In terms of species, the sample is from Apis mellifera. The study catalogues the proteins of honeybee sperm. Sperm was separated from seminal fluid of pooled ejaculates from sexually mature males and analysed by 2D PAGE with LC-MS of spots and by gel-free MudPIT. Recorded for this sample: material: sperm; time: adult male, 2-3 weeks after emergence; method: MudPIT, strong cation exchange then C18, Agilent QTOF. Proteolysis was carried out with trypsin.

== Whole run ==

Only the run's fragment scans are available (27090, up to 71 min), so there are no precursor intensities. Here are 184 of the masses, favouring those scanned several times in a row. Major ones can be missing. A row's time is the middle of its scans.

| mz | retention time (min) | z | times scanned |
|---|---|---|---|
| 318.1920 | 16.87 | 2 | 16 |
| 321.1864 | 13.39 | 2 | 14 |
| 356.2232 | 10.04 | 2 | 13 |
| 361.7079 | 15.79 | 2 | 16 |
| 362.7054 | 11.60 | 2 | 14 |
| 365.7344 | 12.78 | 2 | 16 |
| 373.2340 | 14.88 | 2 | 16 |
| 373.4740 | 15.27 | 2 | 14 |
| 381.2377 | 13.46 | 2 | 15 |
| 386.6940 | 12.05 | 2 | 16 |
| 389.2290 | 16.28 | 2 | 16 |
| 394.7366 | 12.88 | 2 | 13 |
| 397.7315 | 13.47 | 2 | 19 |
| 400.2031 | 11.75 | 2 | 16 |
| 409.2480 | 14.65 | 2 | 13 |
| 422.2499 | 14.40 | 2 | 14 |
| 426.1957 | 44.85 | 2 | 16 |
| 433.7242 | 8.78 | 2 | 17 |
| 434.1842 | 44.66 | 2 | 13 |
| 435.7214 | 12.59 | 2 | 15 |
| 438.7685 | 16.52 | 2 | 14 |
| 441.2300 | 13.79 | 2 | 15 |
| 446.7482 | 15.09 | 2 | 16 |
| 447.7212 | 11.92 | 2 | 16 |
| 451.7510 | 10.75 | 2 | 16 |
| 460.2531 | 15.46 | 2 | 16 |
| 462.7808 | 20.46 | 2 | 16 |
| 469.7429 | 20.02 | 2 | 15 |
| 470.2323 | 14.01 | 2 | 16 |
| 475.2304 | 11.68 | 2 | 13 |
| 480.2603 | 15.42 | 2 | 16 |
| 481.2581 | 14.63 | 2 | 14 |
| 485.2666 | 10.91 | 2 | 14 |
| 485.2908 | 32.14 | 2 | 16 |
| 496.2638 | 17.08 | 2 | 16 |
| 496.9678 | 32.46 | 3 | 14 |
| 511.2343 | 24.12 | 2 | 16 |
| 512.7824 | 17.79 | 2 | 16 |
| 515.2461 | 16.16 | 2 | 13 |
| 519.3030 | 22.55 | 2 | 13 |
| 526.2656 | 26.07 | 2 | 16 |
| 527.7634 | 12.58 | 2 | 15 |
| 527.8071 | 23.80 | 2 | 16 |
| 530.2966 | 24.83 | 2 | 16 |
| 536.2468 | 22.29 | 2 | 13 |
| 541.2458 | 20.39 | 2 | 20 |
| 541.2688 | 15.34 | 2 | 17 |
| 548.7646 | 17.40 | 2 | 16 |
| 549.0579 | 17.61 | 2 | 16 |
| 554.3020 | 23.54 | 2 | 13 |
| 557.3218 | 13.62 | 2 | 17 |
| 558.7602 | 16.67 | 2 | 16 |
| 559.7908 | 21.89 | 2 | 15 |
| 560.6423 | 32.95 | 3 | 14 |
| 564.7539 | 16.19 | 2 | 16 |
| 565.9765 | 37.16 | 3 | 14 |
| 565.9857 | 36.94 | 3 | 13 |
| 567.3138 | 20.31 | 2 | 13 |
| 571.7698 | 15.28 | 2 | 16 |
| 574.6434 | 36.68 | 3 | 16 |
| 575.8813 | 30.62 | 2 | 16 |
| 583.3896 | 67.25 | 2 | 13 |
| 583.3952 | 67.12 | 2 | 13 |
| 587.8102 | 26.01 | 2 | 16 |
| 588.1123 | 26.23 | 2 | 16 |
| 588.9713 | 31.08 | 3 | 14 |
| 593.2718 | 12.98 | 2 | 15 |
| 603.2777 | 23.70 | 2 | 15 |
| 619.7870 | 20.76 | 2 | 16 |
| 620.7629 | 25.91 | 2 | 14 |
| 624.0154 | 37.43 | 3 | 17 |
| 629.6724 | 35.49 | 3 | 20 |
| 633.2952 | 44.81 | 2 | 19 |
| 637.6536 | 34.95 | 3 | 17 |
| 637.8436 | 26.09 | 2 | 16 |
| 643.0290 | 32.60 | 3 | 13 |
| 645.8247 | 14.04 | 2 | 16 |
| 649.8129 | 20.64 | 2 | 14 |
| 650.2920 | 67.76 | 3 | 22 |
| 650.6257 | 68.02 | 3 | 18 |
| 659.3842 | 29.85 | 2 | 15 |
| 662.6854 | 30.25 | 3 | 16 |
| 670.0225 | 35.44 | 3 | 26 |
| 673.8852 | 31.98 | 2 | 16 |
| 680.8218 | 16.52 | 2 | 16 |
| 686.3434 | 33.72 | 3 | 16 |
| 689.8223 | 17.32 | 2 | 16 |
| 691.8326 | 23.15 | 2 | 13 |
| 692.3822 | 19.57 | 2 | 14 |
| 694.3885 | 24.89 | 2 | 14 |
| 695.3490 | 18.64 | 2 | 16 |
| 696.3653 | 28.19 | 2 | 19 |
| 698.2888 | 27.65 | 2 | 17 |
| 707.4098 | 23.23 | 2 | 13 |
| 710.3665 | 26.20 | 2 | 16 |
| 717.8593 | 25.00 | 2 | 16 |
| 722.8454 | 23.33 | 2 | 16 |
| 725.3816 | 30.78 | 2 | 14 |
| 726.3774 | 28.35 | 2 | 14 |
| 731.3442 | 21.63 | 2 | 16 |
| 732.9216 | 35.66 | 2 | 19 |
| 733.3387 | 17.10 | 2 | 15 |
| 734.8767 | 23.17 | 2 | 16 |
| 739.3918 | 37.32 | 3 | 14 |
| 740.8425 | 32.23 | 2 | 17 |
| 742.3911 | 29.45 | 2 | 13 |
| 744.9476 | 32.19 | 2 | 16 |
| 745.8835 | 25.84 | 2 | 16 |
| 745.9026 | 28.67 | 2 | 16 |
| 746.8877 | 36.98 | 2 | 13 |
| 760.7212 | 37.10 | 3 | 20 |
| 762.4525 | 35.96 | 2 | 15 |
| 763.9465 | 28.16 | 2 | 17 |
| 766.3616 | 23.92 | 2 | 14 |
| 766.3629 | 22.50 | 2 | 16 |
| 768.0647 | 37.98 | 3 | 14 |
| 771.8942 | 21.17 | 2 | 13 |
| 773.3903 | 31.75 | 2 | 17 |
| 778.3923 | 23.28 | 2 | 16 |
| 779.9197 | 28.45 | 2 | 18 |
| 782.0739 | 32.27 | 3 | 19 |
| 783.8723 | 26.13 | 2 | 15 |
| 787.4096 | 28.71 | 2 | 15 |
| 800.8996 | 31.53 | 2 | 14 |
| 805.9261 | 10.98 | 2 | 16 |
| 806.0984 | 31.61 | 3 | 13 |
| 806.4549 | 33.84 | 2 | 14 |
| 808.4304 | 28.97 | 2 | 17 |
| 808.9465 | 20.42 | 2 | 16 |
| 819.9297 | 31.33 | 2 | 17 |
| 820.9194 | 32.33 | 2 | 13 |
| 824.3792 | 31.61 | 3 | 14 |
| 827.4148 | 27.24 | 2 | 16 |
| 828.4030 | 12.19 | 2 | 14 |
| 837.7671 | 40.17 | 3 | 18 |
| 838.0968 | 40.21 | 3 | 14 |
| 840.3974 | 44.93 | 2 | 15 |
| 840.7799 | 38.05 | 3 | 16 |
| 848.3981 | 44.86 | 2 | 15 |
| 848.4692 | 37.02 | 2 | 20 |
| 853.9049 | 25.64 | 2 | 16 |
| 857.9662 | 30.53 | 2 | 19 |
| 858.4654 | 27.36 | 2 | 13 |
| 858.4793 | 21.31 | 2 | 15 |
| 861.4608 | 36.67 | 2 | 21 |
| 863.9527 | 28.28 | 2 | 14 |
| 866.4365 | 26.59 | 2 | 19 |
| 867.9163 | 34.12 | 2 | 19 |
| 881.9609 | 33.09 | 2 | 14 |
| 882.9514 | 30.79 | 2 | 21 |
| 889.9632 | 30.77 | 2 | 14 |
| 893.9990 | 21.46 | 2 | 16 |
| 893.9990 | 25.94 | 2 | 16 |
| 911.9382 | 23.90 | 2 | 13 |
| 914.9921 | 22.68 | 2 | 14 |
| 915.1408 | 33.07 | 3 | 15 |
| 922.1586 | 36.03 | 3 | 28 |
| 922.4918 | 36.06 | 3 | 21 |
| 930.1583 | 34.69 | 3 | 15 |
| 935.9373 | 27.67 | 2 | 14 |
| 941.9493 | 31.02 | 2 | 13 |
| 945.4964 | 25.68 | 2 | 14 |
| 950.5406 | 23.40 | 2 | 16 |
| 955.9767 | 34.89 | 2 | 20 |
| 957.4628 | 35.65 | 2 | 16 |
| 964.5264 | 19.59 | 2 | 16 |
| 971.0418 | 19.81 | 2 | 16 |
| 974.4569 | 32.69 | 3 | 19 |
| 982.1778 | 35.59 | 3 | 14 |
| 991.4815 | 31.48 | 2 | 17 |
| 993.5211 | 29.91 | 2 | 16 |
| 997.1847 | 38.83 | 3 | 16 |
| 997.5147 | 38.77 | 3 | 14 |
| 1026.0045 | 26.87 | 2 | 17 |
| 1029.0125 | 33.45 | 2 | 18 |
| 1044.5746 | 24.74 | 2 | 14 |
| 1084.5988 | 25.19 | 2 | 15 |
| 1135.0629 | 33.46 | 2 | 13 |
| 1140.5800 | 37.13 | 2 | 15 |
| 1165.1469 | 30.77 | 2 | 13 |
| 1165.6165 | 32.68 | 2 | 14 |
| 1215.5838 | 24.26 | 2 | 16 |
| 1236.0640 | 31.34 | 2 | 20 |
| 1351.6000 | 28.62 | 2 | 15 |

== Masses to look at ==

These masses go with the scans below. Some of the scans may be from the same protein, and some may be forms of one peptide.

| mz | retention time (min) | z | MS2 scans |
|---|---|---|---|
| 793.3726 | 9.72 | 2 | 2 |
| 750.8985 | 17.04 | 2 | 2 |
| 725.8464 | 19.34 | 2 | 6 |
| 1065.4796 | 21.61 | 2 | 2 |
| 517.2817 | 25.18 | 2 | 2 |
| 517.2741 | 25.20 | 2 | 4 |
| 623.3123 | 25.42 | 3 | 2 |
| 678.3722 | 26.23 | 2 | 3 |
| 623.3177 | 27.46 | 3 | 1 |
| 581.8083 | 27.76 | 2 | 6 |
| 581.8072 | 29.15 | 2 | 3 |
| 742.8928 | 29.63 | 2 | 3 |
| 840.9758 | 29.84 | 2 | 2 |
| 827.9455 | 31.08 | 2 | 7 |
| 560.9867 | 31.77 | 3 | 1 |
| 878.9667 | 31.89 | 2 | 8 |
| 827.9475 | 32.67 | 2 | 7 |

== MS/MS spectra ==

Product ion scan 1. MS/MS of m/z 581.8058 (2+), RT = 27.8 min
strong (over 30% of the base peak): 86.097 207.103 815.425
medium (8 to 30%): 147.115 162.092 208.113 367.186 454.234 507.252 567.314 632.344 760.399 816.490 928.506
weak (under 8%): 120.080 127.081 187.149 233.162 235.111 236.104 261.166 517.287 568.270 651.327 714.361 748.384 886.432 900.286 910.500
Identified fragments: y1 +K at 147.115, y3 +GY at 367.186, y4 +S at 454.234, y5 +L at 567.314, y6 +F at 714.361, y7 +T at 815.425, y8 +L at 928.506, b2 +SF at 235.111, y8-H2O at 910.500, imm(L/I) at 86.097, imm(F) at 120.080
Sequence: SFLTFLSGYK, 0.99

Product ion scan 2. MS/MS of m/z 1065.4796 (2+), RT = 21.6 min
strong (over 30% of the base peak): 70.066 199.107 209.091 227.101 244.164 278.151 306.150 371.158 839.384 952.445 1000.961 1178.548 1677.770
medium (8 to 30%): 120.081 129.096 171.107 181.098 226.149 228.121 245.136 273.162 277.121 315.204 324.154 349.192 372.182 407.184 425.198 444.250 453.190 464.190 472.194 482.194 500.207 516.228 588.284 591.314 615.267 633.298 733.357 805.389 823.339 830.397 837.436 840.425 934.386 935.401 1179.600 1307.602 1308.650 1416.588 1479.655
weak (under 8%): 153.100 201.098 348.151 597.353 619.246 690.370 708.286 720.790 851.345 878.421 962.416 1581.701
Identified fragments: y2 +PK at 244.164, y3 +A at 315.204, y4 +E at 444.250, y5 +F at 591.314, y6 +V at 690.370, y7 +F at 837.436, y8 +D at 952.445, y10 +PE at 1178.548, y11 +E at 1307.602, y13 +GD at 1479.655, y15 +PT at 1677.770, y15++ at 839.384, y18++ +PPE at 1000.961, b2 +EP at 227.101, b3 +P at 324.154, b4 +E at 453.190, b8 at 823.339, y2-H2O at 226.149, y15-H2O++ at 830.397, b2-H2O at 209.091, b3-H2O at 306.150, b6-H2O at 633.298, b9-H2O at 934.386, a2 at 199.107, a4 at 425.198, FEA internal at 348.151, PTGD internal at 371.158, imm(P) at 70.066, imm(F) at 120.081, b9-H2O iso1 at 935.401
Sequence: EPPEPTGDEPEDFVFEAPK, 0.99

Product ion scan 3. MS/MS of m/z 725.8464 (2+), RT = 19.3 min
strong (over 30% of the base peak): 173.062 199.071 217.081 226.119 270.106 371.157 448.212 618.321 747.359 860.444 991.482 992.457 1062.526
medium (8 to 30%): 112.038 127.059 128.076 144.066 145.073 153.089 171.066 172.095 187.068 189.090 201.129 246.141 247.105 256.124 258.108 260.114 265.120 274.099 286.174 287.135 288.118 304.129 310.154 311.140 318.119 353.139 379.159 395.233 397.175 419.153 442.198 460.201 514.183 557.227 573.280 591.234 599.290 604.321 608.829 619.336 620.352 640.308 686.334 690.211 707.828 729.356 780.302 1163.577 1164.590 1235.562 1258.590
Identified fragments: y4 at 448.212, y6 +GL at 618.321, y7 +E at 747.359, y8 +I at 860.444, y9 +M at 991.482, y10 +A at 1062.526, y11 +T at 1163.577, b2 +DT at 217.081, b3 +A at 288.118, b5 +TA at 460.201, b6 +M at 591.234, y2-NH3 at 287.135, y7-H2O at 729.356, y11-H2O++ at 573.280, b2-H2O at 199.071, b3-H2O at 270.106, b4-H2O at 371.157, b5-H2O at 442.198, EG internal at 187.068, SGE internal at 274.099, TAM internal at 304.129, y11 iso1 at 1164.590
Sequence: DTATAMIEGLSGER, 0.99

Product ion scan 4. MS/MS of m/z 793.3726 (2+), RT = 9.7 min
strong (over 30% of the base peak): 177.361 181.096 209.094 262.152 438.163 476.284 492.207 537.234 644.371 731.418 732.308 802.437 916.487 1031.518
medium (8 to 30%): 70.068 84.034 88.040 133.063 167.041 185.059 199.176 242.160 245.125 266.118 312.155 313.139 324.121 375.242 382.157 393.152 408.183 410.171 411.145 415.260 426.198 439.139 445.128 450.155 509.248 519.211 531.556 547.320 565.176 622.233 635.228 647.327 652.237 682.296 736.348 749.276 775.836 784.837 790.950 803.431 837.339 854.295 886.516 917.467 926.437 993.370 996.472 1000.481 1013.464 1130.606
Identified fragments: y2 +SR at 262.152, y3 +I at 375.242, y4 +T at 476.284, y5 +A at 547.320, y6 +P at 644.371, y7 +S at 731.418, y8 +A at 802.437, y9 +N at 916.487, y10 +D at 1031.518, y11 +V at 1130.606, y2-NH3 at 245.125, b2-H2O at 209.094, b3-H2O at 324.121, b4-H2O at 438.163, b4-NH3 at 439.139, b5-H2O at 537.234, b8-H2O at 837.339, PDNV internal at 426.198, imm(P) at 70.068, imm(D) at 88.040, y8 iso1 at 803.431
Sequence: EPDNVDNASPATISR, 0.99

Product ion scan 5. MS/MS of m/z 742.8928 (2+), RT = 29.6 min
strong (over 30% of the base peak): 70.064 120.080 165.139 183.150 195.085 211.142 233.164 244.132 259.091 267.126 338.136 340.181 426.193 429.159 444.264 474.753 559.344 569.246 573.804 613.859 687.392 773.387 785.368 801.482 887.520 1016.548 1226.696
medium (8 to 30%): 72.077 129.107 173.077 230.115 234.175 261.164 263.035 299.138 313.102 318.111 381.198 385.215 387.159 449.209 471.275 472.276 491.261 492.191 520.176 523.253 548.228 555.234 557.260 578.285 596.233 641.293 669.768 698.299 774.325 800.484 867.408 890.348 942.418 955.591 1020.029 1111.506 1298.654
Identified fragments: y5 at 559.344, y6 +Q at 687.392, y7 +L at 800.484, y8 +S at 887.520, y8++ at 444.264, y9 +E at 1016.548, y11 +PL at 1226.696, y11++ at 613.859, b2 +EE at 259.091, b3-H2O at 338.136, EPL internal at 340.181, imm(P) at 70.064
Sequence: EEPLESLQDLLAK, 0.99

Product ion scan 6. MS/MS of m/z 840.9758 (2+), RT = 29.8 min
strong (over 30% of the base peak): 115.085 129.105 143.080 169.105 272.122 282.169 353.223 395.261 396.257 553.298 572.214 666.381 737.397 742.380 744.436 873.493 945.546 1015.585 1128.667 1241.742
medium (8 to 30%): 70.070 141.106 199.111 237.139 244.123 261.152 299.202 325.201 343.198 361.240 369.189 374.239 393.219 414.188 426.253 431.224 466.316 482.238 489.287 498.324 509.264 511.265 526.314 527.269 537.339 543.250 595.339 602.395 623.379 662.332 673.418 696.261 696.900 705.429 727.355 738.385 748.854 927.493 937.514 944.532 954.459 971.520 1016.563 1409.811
Identified fragments: y3 +TIK at 361.240, y4 +Q at 489.287, y5 +L at 602.395, y6 +A at 673.418, y7 +A at 744.436, y8 +E at 873.493, y9 +A at 944.532, y10 +A at 1015.585, y11 +L at 1128.667, y12 +L at 1241.742, y14 +PA at 1409.811, y14++ at 705.429, b2 +AA at 143.080, b3 +E at 272.122, b4 +P at 369.189, b6 +AL at 553.298, b7 +L at 666.381, b8 +A at 737.397, b10 +AE at 937.514, y9-NH3 at 927.493, y14-NH3++ at 696.900, a2 at 115.085, a3 at 244.123, LQT internal at 343.198, PALL internal at 395.261, PALLAA internal at 537.339
Sequence: AAEPALLAAEAALQTIK, 0.99

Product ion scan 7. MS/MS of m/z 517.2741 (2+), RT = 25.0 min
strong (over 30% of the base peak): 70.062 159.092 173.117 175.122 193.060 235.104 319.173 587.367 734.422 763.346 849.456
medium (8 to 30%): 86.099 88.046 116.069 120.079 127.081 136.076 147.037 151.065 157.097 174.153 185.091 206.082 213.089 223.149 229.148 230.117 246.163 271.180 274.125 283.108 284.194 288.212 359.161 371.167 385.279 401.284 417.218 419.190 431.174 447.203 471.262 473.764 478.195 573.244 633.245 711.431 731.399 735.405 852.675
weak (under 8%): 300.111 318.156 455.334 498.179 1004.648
Identified fragments: y1 +R at 175.122, y2 +L at 288.212, y3 +I at 401.284, y4 +W at 587.367, y5 +F at 734.422, y6 +D at 849.456, y7++ +P at 473.764, b2 +SP at 185.091, b3 +D at 300.111, b4 +F at 447.203, b5 +W at 633.245, y2-NH3 at 271.180, a2 at 157.097, a4 at 419.190, PD internal at 213.089, imm(P) at 70.062, imm(F) at 120.079, imm(W) at 159.092
Sequence: SPDFWILR, 0.99

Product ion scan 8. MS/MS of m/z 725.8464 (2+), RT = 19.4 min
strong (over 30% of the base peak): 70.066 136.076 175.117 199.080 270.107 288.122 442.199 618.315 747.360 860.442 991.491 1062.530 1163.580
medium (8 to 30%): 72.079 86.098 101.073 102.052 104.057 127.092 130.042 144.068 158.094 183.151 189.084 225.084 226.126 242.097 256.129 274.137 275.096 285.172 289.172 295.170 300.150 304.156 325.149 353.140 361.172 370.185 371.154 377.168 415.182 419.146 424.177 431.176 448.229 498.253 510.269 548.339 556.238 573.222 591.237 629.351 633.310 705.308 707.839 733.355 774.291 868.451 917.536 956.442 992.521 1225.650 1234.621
The same precursor as scan 3 and at about the same time. Recurring here: that scan's b3, b6, y6, y7, y8, y9, y10 and y11.
Identified fragments: y1 +R at 175.117, y2 +E at 304.156, y3 +G at 361.172, y4 +S at 448.229, y6 +GL at 618.315, y7 +E at 747.360, y8 +I at 860.442, y9 +M at 991.491, y10 +A at 1062.530, y11 +T at 1163.580, y12 +A at 1234.621, b3 +DTA at 288.122, b6 +TAM at 591.237, y1-NH3 at 158.094, y4-NH3 at 431.176, b3-H2O at 270.107, b4-H2O at 371.154, b5-H2O at 442.199, b6-H2O at 573.222, a2 at 189.084, TAT-H2O internal at 256.129, TAT internal at 274.137, IEG internal at 300.150, imm(L/I) at 86.098, imm(E) at 102.052
Sequence: DTATAMIEGLSGER, 0.99

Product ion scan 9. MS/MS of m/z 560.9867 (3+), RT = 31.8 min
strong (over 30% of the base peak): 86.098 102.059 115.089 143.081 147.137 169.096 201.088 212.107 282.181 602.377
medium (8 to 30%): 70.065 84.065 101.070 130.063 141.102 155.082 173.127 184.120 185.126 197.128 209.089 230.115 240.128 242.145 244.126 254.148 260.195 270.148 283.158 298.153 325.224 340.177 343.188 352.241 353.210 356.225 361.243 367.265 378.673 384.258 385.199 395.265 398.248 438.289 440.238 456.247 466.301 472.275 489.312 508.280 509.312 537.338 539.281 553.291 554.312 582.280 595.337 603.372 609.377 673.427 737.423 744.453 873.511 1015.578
The same neutral mass as scan 6, at another charge, but 2 min later. Recurring here: scan 6's b2, b6, y3, y6, y7, y8 and y10.
Identified fragments: y2 +IK at 260.195, y3 +T at 361.243, y4 +Q at 489.312, y5 +L at 602.377, y6 +A at 673.427, y7 +A at 744.453, y8 +E at 873.511, y10 +AA at 1015.578, y10++ at 508.280, b2 +AA at 143.081, b6 at 553.291, b8 +LA at 737.423, y4-NH3 at 472.275, a2 at 115.089, a3 at 244.126, PAL internal at 282.181, PALL internal at 395.265, PALLA internal at 466.301, PALLAA internal at 537.338, imm(P) at 70.065, imm(L/I) at 86.098, imm(Q) at 101.070, y5 iso1 at 603.372
Sequence: AAEPALLAAEAALQTIK, 0.99

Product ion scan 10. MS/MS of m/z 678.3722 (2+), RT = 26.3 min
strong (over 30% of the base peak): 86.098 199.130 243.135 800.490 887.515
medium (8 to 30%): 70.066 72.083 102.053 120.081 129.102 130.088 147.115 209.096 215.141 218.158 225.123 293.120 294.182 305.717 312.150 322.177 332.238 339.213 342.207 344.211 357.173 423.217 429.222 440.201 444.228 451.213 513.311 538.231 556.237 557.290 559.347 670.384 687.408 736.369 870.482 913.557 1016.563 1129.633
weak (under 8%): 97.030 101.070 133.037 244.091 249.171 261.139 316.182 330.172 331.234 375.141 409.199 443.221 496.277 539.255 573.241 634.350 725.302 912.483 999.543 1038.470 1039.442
Compared with scan 5, the neutral mass is about 129.04 Da lighter. Shared peaks include scan 5's y5, y6, y7, y8 and y9.
Identified fragments: y1 +K at 147.115, y2 +A at 218.158, y3 +L at 331.234, y5 +DL at 559.347, y6 +Q at 687.408, y6++ at 344.211, y7 +L at 800.490, y8 +S at 887.515, y9 +E at 1016.563, y10 +L at 1129.633, y1-H2O at 129.102, y1-NH3 at 130.088, y6-NH3 at 670.384, y8-NH3 at 870.482, y9-NH3 at 999.543, b2-H2O at 209.096, b3-H2O at 322.177, b4-H2O at 451.213, a1 at 102.053, LE-CO internal at 215.141, LE-H2O internal at 225.123, LE internal at 243.135, QD internal at 244.091, LES internal at 330.172, DLL internal at 342.207, LQD internal at 357.173, imm(P) at 70.066, imm(L/I) at 86.098, imm(Q) at 101.070
Sequence: EPLESLQDLLAK, 0.99

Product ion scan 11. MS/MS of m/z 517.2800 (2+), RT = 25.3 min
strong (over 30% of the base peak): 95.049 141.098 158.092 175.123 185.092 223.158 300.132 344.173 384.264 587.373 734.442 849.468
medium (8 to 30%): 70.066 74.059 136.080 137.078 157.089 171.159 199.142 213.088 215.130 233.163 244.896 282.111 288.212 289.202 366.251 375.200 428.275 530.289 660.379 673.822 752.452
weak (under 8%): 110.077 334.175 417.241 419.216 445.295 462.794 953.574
The same precursor as scan 7 and at about the same time. Shared peaks include scan 7's b2, y1, y2, y4 and y6.
Identified fragments: y1 +R at 175.123, y2 +L at 288.212, y4 +WI at 587.373, y5 +F at 734.442, y6 +D at 849.468, b2 +SP at 185.092, b3 +D at 300.132, y1-NH3 at 158.092, y3-NH3 at 384.264, b3-H2O at 282.111, PD internal at 213.088, imm(P) at 70.066
Sequence: SPDFWILR, 0.90

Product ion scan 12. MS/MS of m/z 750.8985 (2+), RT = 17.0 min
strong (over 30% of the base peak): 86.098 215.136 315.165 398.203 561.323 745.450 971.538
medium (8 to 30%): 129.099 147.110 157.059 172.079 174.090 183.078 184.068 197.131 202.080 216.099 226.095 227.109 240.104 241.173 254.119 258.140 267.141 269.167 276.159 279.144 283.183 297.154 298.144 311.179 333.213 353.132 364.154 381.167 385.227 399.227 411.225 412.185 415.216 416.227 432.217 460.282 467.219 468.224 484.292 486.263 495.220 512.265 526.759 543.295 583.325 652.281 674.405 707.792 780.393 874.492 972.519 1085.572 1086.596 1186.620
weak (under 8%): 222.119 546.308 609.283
Identified fragments: y1 +K at 147.110, y2 +E at 276.159, y4 +AI at 460.282, y5 +T at 561.323, y6 +I at 674.405, y7 +A at 745.450, y8 +E at 874.492, y9 +P at 971.538, y9++ at 486.263, y10 +N at 1085.572, y10++ at 543.295, y11 +T at 1186.620, b2 +NS at 202.080, b3 +L at 315.165, b4 +T at 416.227, y1-H2O at 129.099, y2-H2O at 258.140, b2-H2O at 184.068, b3-H2O at 297.154, b3-NH3 at 298.144, b4-H2O at 398.203, b5-H2O at 512.265, b6-H2O at 609.283, a2 at 174.090, LT-H2O internal at 197.131, LT internal at 215.136, TN internal at 216.099, PEAI internal at 411.225, NPEA internal at 412.185, EAIT internal at 415.216, imm(L/I) at 86.098
Sequence: NSLTNPEAITAIEK, 0.99

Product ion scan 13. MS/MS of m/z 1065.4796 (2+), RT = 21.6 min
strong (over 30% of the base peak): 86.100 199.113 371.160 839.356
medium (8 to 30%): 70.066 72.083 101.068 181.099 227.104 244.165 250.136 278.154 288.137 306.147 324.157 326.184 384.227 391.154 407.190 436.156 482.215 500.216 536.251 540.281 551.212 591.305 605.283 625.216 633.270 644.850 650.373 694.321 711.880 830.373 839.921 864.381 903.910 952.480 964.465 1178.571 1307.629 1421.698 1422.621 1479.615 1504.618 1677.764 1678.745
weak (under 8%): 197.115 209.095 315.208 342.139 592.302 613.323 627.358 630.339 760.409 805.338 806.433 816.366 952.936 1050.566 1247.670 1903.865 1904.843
Same precursor as scan 2 and at about the same time. The peaks in common include that scan's b2, b3, y2, y3, y5, y10, y11 and y15.
Identified fragments: y2 +PK at 244.165, y3 +A at 315.208, y5 +FE at 591.305, y8 +DFV at 952.480, y10 +PE at 1178.571, y11 +E at 1307.629, y12 +D at 1422.621, y15 +PTG at 1677.764, y16++ +E at 903.910, y17 +P at 1903.865, b2 +EP at 227.104, b3 +P at 324.157, y15-H2O++ at 830.373, b2-H2O at 209.095, b3-H2O at 306.147, b6-H2O at 633.270, b8-H2O at 805.338, a2 at 199.113, PTGD internal at 371.160, imm(P) at 70.066, imm(V) at 72.083, y5 iso1 at 592.302, y15 iso1 at 1678.745, y17 iso1 at 1904.843
Sequence: EPPEPTGDEPEDFVFEAPK, 0.99

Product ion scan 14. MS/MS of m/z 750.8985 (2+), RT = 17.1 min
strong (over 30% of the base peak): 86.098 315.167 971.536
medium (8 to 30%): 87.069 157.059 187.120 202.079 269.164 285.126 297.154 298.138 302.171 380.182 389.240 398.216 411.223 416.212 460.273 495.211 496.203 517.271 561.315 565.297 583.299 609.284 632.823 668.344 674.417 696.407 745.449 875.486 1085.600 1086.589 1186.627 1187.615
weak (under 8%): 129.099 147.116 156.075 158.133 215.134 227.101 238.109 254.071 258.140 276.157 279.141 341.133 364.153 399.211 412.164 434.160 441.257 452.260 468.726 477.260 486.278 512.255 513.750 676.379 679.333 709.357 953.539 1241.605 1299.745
The same precursor as scan 12 and at about the same time. Shared peaks include that scan's b3, y2, y4, y5, y6, y7, y9 and y11.
Identified fragments: y1 +K at 147.116, y2 +E at 276.157, y3 +I at 389.240, y4 +A at 460.273, y5 +T at 561.315, y6 +I at 674.417, y7 +A at 745.449, y9 +PE at 971.536, y9++ at 486.278, y10 +N at 1085.600, y11 +T at 1186.627, y12 +L at 1299.745, b2 +NS at 202.079, b3 +L at 315.167, b4 +T at 416.212, y1-H2O at 129.099, y2-H2O at 258.140, y9-H2O at 953.539, y9-H2O++ at 477.260, b3-H2O at 297.154, b3-NH3 at 298.138, b4-H2O at 398.216, b5-H2O at 512.255, b6-H2O at 609.284, PE internal at 227.101, SLT internal at 302.171, PEAI internal at 411.223, imm(L/I) at 86.098, y10 iso1 at 1086.589, y11 iso1 at 1187.615
Sequence: NSLTNPEAITAIEK, 0.99

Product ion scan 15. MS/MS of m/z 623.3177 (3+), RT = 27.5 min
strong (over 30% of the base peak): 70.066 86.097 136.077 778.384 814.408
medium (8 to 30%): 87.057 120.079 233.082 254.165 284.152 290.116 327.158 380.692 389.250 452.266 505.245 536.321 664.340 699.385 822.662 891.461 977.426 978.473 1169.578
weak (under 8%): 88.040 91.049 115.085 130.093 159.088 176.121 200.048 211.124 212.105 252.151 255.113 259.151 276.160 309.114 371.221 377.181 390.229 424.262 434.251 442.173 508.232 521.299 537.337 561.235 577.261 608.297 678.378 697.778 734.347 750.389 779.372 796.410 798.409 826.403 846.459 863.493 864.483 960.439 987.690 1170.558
Identified fragments: y2 +TR at 276.160, y3 +L at 389.250, y4 +F at 536.321, y5 +Y at 699.385, y6 +D at 814.408, b2 +RP at 254.165, b4 +PT at 452.266, b6 +PD at 664.340, b7 +N at 778.384, b8 +L at 891.461, b10 +YD at 1169.578, y6-H2O at 796.410, y7-NH3 at 960.439, b4-H2O at 434.251, b7-H2O++ at 380.692, a4 at 424.262, a7 at 750.389, imm(P) at 70.066, imm(L/I) at 86.097, imm(N) at 87.057, imm(D) at 88.040, imm(F) at 120.079, imm(Y) at 136.077
Sequence: RPPTPDNLYDYFLTR, 0.99

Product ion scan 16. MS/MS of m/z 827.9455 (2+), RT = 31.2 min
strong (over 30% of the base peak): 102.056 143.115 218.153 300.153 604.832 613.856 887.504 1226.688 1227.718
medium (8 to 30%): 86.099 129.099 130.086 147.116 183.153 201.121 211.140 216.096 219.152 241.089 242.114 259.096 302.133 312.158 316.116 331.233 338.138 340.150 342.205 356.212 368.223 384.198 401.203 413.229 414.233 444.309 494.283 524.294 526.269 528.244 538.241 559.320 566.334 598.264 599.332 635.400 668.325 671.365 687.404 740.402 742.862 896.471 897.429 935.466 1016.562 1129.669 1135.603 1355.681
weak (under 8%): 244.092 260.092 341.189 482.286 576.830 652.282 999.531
Compared with scan 5, this peptide measures about 170.11 Da heavier. The peaks in common include scan 5's y6, y8, y9, y11 and y11++.
Identified fragments: y1 +K at 147.116, y2 +A at 218.153, y3 +L at 331.233, y4 +L at 444.309, y6 +QD at 687.404, y8 +SL at 887.504, y9 +E at 1016.562, y10 +L at 1129.669, y11 +P at 1226.688, y11++ at 613.856, b3 +GIE at 300.153, b5 +EP at 526.269, y1-NH3 at 130.086, y2-NH3 at 201.121, y9-NH3 at 999.531, y11-H2O++ at 604.832, a2 at 143.115, QD-CO internal at 216.096, QD internal at 244.092, EE internal at 259.096, DLL internal at 342.205, imm(L/I) at 86.099, imm(E) at 102.056, y2 iso1 at 219.152
Sequence: GIEEPLESLQDLLAK, 0.99

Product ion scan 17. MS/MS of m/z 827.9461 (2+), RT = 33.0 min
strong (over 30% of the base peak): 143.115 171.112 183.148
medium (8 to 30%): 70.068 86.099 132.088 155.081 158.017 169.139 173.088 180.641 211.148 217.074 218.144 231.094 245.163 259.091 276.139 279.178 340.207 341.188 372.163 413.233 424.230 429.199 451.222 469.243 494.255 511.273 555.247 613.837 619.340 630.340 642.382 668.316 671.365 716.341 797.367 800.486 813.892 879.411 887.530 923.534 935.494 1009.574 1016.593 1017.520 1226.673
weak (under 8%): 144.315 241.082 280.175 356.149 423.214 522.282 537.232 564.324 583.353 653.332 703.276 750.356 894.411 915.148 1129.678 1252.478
Relative to scan 5, this peptide measures about 170.11 Da heavier. Recurring here: scan 5's y7, y8 and y11. Shifted by that mass: that scan's b2 to 429.199 (b4 here).
Identified fragments: y2 +AK at 218.144, y7 at 800.486, y8 +S at 887.530, y9 +E at 1016.593, y10 +L at 1129.678, y11 +P at 1226.673, y11++ at 613.837, b2 +GI at 171.112, b4 +EE at 429.199, b7-H2O at 750.356, a2 at 143.115, EEP internal at 356.149, DLLA internal at 413.233, imm(P) at 70.068, imm(L/I) at 86.099
Sequence: GIEEPLESLQDLLAK, 0.99

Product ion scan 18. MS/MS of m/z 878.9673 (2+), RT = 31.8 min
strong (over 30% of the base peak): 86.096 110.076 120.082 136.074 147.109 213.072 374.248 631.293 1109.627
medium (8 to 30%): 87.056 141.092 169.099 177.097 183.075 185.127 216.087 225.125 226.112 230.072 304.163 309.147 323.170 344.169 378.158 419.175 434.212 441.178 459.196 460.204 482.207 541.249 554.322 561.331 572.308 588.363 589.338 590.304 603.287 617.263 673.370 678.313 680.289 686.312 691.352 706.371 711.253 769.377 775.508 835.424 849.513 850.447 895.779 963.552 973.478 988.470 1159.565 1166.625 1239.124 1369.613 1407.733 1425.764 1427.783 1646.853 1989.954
Identified fragments: y1 +K at 147.109, y3 +NI at 374.248, y5 +LT at 588.363, y7 +NF at 849.513, y9 +FI at 1109.627, y12 +SQT at 1425.764, b2 +AP at 169.099, b4 +YS at 419.175, y12-H2O at 1407.733, b6-NH3 at 631.293, a3 at 304.163, imm(L/I) at 86.096, imm(N) at 87.056, imm(F) at 120.082, imm(Y) at 136.074
Sequence: APYSQTFINFLTNIK, 0.99

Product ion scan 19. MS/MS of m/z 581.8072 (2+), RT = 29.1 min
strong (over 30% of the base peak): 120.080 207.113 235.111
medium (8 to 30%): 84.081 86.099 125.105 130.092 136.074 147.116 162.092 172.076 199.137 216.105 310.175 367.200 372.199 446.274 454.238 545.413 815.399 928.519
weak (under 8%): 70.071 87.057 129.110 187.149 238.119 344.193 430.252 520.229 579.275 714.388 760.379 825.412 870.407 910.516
The same precursor as scan 1. The peaks in common include scan 1's b2, y1, y4 and y8.
Identified fragments: y1 +K at 147.116, y2 +Y at 310.175, y3 +G at 367.200, y4 +S at 454.238, y6 +FL at 714.388, y7 +T at 815.399, y8 +L at 928.519, b2 +SF at 235.111, y1-NH3 at 130.092, y8-H2O at 910.516, a2 at 207.113, imm(K-NH3) at 84.081, imm(L/I) at 86.099, imm(F) at 120.080, imm(Y) at 136.074
Sequence: SFLTFLSGYK, 0.99

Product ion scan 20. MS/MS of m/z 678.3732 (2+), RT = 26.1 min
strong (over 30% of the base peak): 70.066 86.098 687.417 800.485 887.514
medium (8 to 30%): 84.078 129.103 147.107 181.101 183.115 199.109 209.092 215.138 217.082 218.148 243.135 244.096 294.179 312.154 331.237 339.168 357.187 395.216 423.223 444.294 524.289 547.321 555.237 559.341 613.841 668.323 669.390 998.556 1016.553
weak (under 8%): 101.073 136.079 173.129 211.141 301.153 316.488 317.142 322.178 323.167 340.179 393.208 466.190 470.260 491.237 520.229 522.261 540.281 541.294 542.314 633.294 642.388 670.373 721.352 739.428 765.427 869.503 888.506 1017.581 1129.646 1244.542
Same precursor as scan 10 and at about the same time. Shared peaks include that scan's y3, y5, y6, y7, y8, y9 and y10.
Identified fragments: y1 +K at 147.107, y2 +A at 218.148, y3 +L at 331.237, y5 +DL at 559.341, y6 +Q at 687.417, y7 +L at 800.485, y8 +S at 887.514, y9 +E at 1016.553, y10 +L at 1129.646, y11++ +P at 613.841, b3 +EPL at 340.179, y1-H2O at 129.103, y5-NH3 at 542.314, y6-NH3 at 670.373, y8-H2O at 869.503, y9-H2O at 998.556, b2-H2O at 209.092, b3-H2O at 322.178, a2 at 199.109, PL internal at 211.141, LE-CO internal at 215.138, ES internal at 217.082, LE internal at 243.135, LQDL internal at 470.260, imm(P) at 70.066, imm(K-NH3) at 84.078, imm(L/I) at 86.098, imm(Q) at 101.073, y8 iso1 at 888.506
Sequence: EPLESLQDLLAK, 0.99

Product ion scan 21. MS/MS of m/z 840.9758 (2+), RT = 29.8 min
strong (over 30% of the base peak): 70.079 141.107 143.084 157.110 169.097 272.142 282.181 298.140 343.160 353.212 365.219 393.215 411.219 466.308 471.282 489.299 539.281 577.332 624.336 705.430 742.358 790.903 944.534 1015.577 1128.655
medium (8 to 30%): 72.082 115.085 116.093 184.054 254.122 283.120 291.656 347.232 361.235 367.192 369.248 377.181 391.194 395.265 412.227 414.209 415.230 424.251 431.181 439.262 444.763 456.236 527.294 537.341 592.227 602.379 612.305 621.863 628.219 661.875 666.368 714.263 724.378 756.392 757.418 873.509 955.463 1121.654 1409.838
Same precursor as scan 6 and at about the same time. Recurring here: scan 6's y3, y4, y8, y9, y10, y11, y14 and y14++.
Identified fragments: y3 +TIK at 361.235, y4 +Q at 489.299, y5 +L at 602.379, y8 +EAA at 873.509, y9 +A at 944.534, y10 +A at 1015.577, y11 +L at 1128.655, y14 +PAL at 1409.838, y14++ at 705.430, b2 +AA at 143.084, b7 at 666.368, y4-H2O at 471.282, b3-H2O at 254.122, a2 at 115.085, PAL internal at 282.181, AEP internal at 298.140, AAEA internal at 343.160, ALLA internal at 369.248, PALL internal at 395.265, EPAL internal at 411.219, PALLAA internal at 537.341, EPAL internal iso1 at 412.227
Sequence: AAEPALLAAEAALQTIK, 0.99

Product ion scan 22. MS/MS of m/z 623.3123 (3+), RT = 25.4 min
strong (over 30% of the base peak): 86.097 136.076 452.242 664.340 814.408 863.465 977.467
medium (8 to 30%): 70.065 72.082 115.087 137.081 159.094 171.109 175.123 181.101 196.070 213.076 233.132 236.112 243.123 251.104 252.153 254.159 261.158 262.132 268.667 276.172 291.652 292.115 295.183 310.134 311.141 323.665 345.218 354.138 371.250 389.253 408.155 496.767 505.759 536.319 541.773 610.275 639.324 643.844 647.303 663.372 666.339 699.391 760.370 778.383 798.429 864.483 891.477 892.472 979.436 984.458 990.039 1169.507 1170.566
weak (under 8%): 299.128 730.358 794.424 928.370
The same precursor as scan 15, but 2 min earlier. Shared peaks include scan 15's b2, b6, b7, b8, y3, y4, y5 and y6.
Identified fragments: y1 +R at 175.123, y2 +T at 276.172, y3 +L at 389.253, y4 +F at 536.319, y4++ at 268.667, y5 +Y at 699.391, y6 +D at 814.408, y7 +Y at 977.467, b2 +RP at 254.159, b6 at 664.340, b7 +N at 778.383, b8 +L at 891.477, y3-H2O at 371.250, b6-NH3 at 647.303, b6-H2O++ at 323.665, b7-H2O at 760.370, a8 at 863.465, FL internal at 261.158, YF internal at 311.141, imm(P) at 70.065, imm(L/I) at 86.097, imm(Y) at 136.076, imm(Y) iso1 at 137.081, a8 iso1 at 864.483
Sequence: RPPTPDNLYDYFLTR, 0.99

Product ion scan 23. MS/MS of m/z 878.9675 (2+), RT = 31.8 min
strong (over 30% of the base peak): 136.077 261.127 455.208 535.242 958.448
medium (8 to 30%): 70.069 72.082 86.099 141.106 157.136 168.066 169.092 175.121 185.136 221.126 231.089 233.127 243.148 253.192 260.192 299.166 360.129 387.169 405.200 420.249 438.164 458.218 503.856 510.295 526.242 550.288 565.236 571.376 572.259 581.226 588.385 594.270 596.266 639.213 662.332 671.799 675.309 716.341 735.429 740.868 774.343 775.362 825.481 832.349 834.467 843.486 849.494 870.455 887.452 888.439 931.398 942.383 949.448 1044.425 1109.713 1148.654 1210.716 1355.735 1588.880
Identified fragments: y2 +IK at 260.192, y5 +LTN at 588.385, y6 +F at 735.429, y7 +N at 849.494, y10 +TFI at 1210.716, y13 +YSQ at 1588.880, y14++ +P at 843.486, b2 +AP at 169.092, y14-H2O++ at 834.467, a2 at 141.106, precursor-NH3++ at 870.455, imm(P) at 70.069, imm(L/I) at 86.099, imm(Y) at 136.077
Sequence: APYSQTFINFLTNIK, 0.90

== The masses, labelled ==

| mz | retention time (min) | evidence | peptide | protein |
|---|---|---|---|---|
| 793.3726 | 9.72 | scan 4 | EPDNVDNASPATISR | Dynein heavy chain 8, axonemal (A0A7M7MUP1) |
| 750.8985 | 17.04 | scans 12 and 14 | NSLTNPEAITAIEK | Dynein heavy chain 8, axonemal (A0A7M7MUP1) |
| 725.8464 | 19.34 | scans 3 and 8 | DTATAMIEGLSGER | Dynein heavy chain 8, axonemal (A0A7M7MUP1) |
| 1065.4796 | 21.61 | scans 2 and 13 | EPPEPTGDEPEDFVFEAPK | Dynein heavy chain 8, axonemal (A0A7M7MUP1) |
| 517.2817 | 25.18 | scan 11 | SPDFWILR | Dynein heavy chain 8, axonemal (A0A7M7MUP1) |
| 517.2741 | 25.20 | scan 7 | SPDFWILR | Dynein heavy chain 8, axonemal (A0A7M7MUP1) |
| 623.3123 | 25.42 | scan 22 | RPPTPDNLYDYFLTR | Dynein heavy chain 8, axonemal (A0A7M7MUP1) |
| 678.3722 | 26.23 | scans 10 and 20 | EPLESLQDLLAK | Dynein heavy chain 8, axonemal (A0A7M7MUP1) |
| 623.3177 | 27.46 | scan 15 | RPPTPDNLYDYFLTR | Dynein heavy chain 8, axonemal (A0A7M7MUP1) |
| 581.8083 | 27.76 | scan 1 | SFLTFLSGYK | Dynein heavy chain 8, axonemal (A0A7M7MUP1) |
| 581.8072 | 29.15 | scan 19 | SFLTFLSGYK | Dynein heavy chain 8, axonemal (A0A7M7MUP1) |
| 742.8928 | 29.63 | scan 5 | EEPLESLQDLLAK | Dynein heavy chain 8, axonemal (A0A7M7MUP1) |
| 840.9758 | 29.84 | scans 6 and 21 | AAEPALLAAEAALQTIK | Dynein heavy chain 8, axonemal (A0A7M7MUP1) |
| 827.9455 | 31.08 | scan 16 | GIEEPLESLQDLLAK | Dynein heavy chain 8, axonemal (A0A7M7MUP1) |
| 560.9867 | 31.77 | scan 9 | AAEPALLAAEAALQTIK | Dynein heavy chain 8, axonemal (A0A7M7MUP1) |
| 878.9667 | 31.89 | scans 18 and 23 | APYSQTFINFLTNIK | Dynein heavy chain 8, axonemal (A0A7M7MUP1) |
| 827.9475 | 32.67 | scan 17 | GIEEPLESLQDLLAK | Dynein heavy chain 8, axonemal (A0A7M7MUP1) |

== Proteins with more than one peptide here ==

- Scans 1, 2, 3, 4, 5, 6, 7, 8, 9, 10, 11, 12, 13, 14, 15, 16, 17, 18, 19, 20, 21, 22 and 23: 12 peptides of Dynein heavy chain 8, axonemal (LOC724806, A0A7M7MUP1). These scans cover residues 30-44, 224-237, 288-302, 2294-2308, 2787-2805, 2973-2987, 3087-3096, 3196-3212, 3397-3410 and 4518-4525 of its 4534 residues.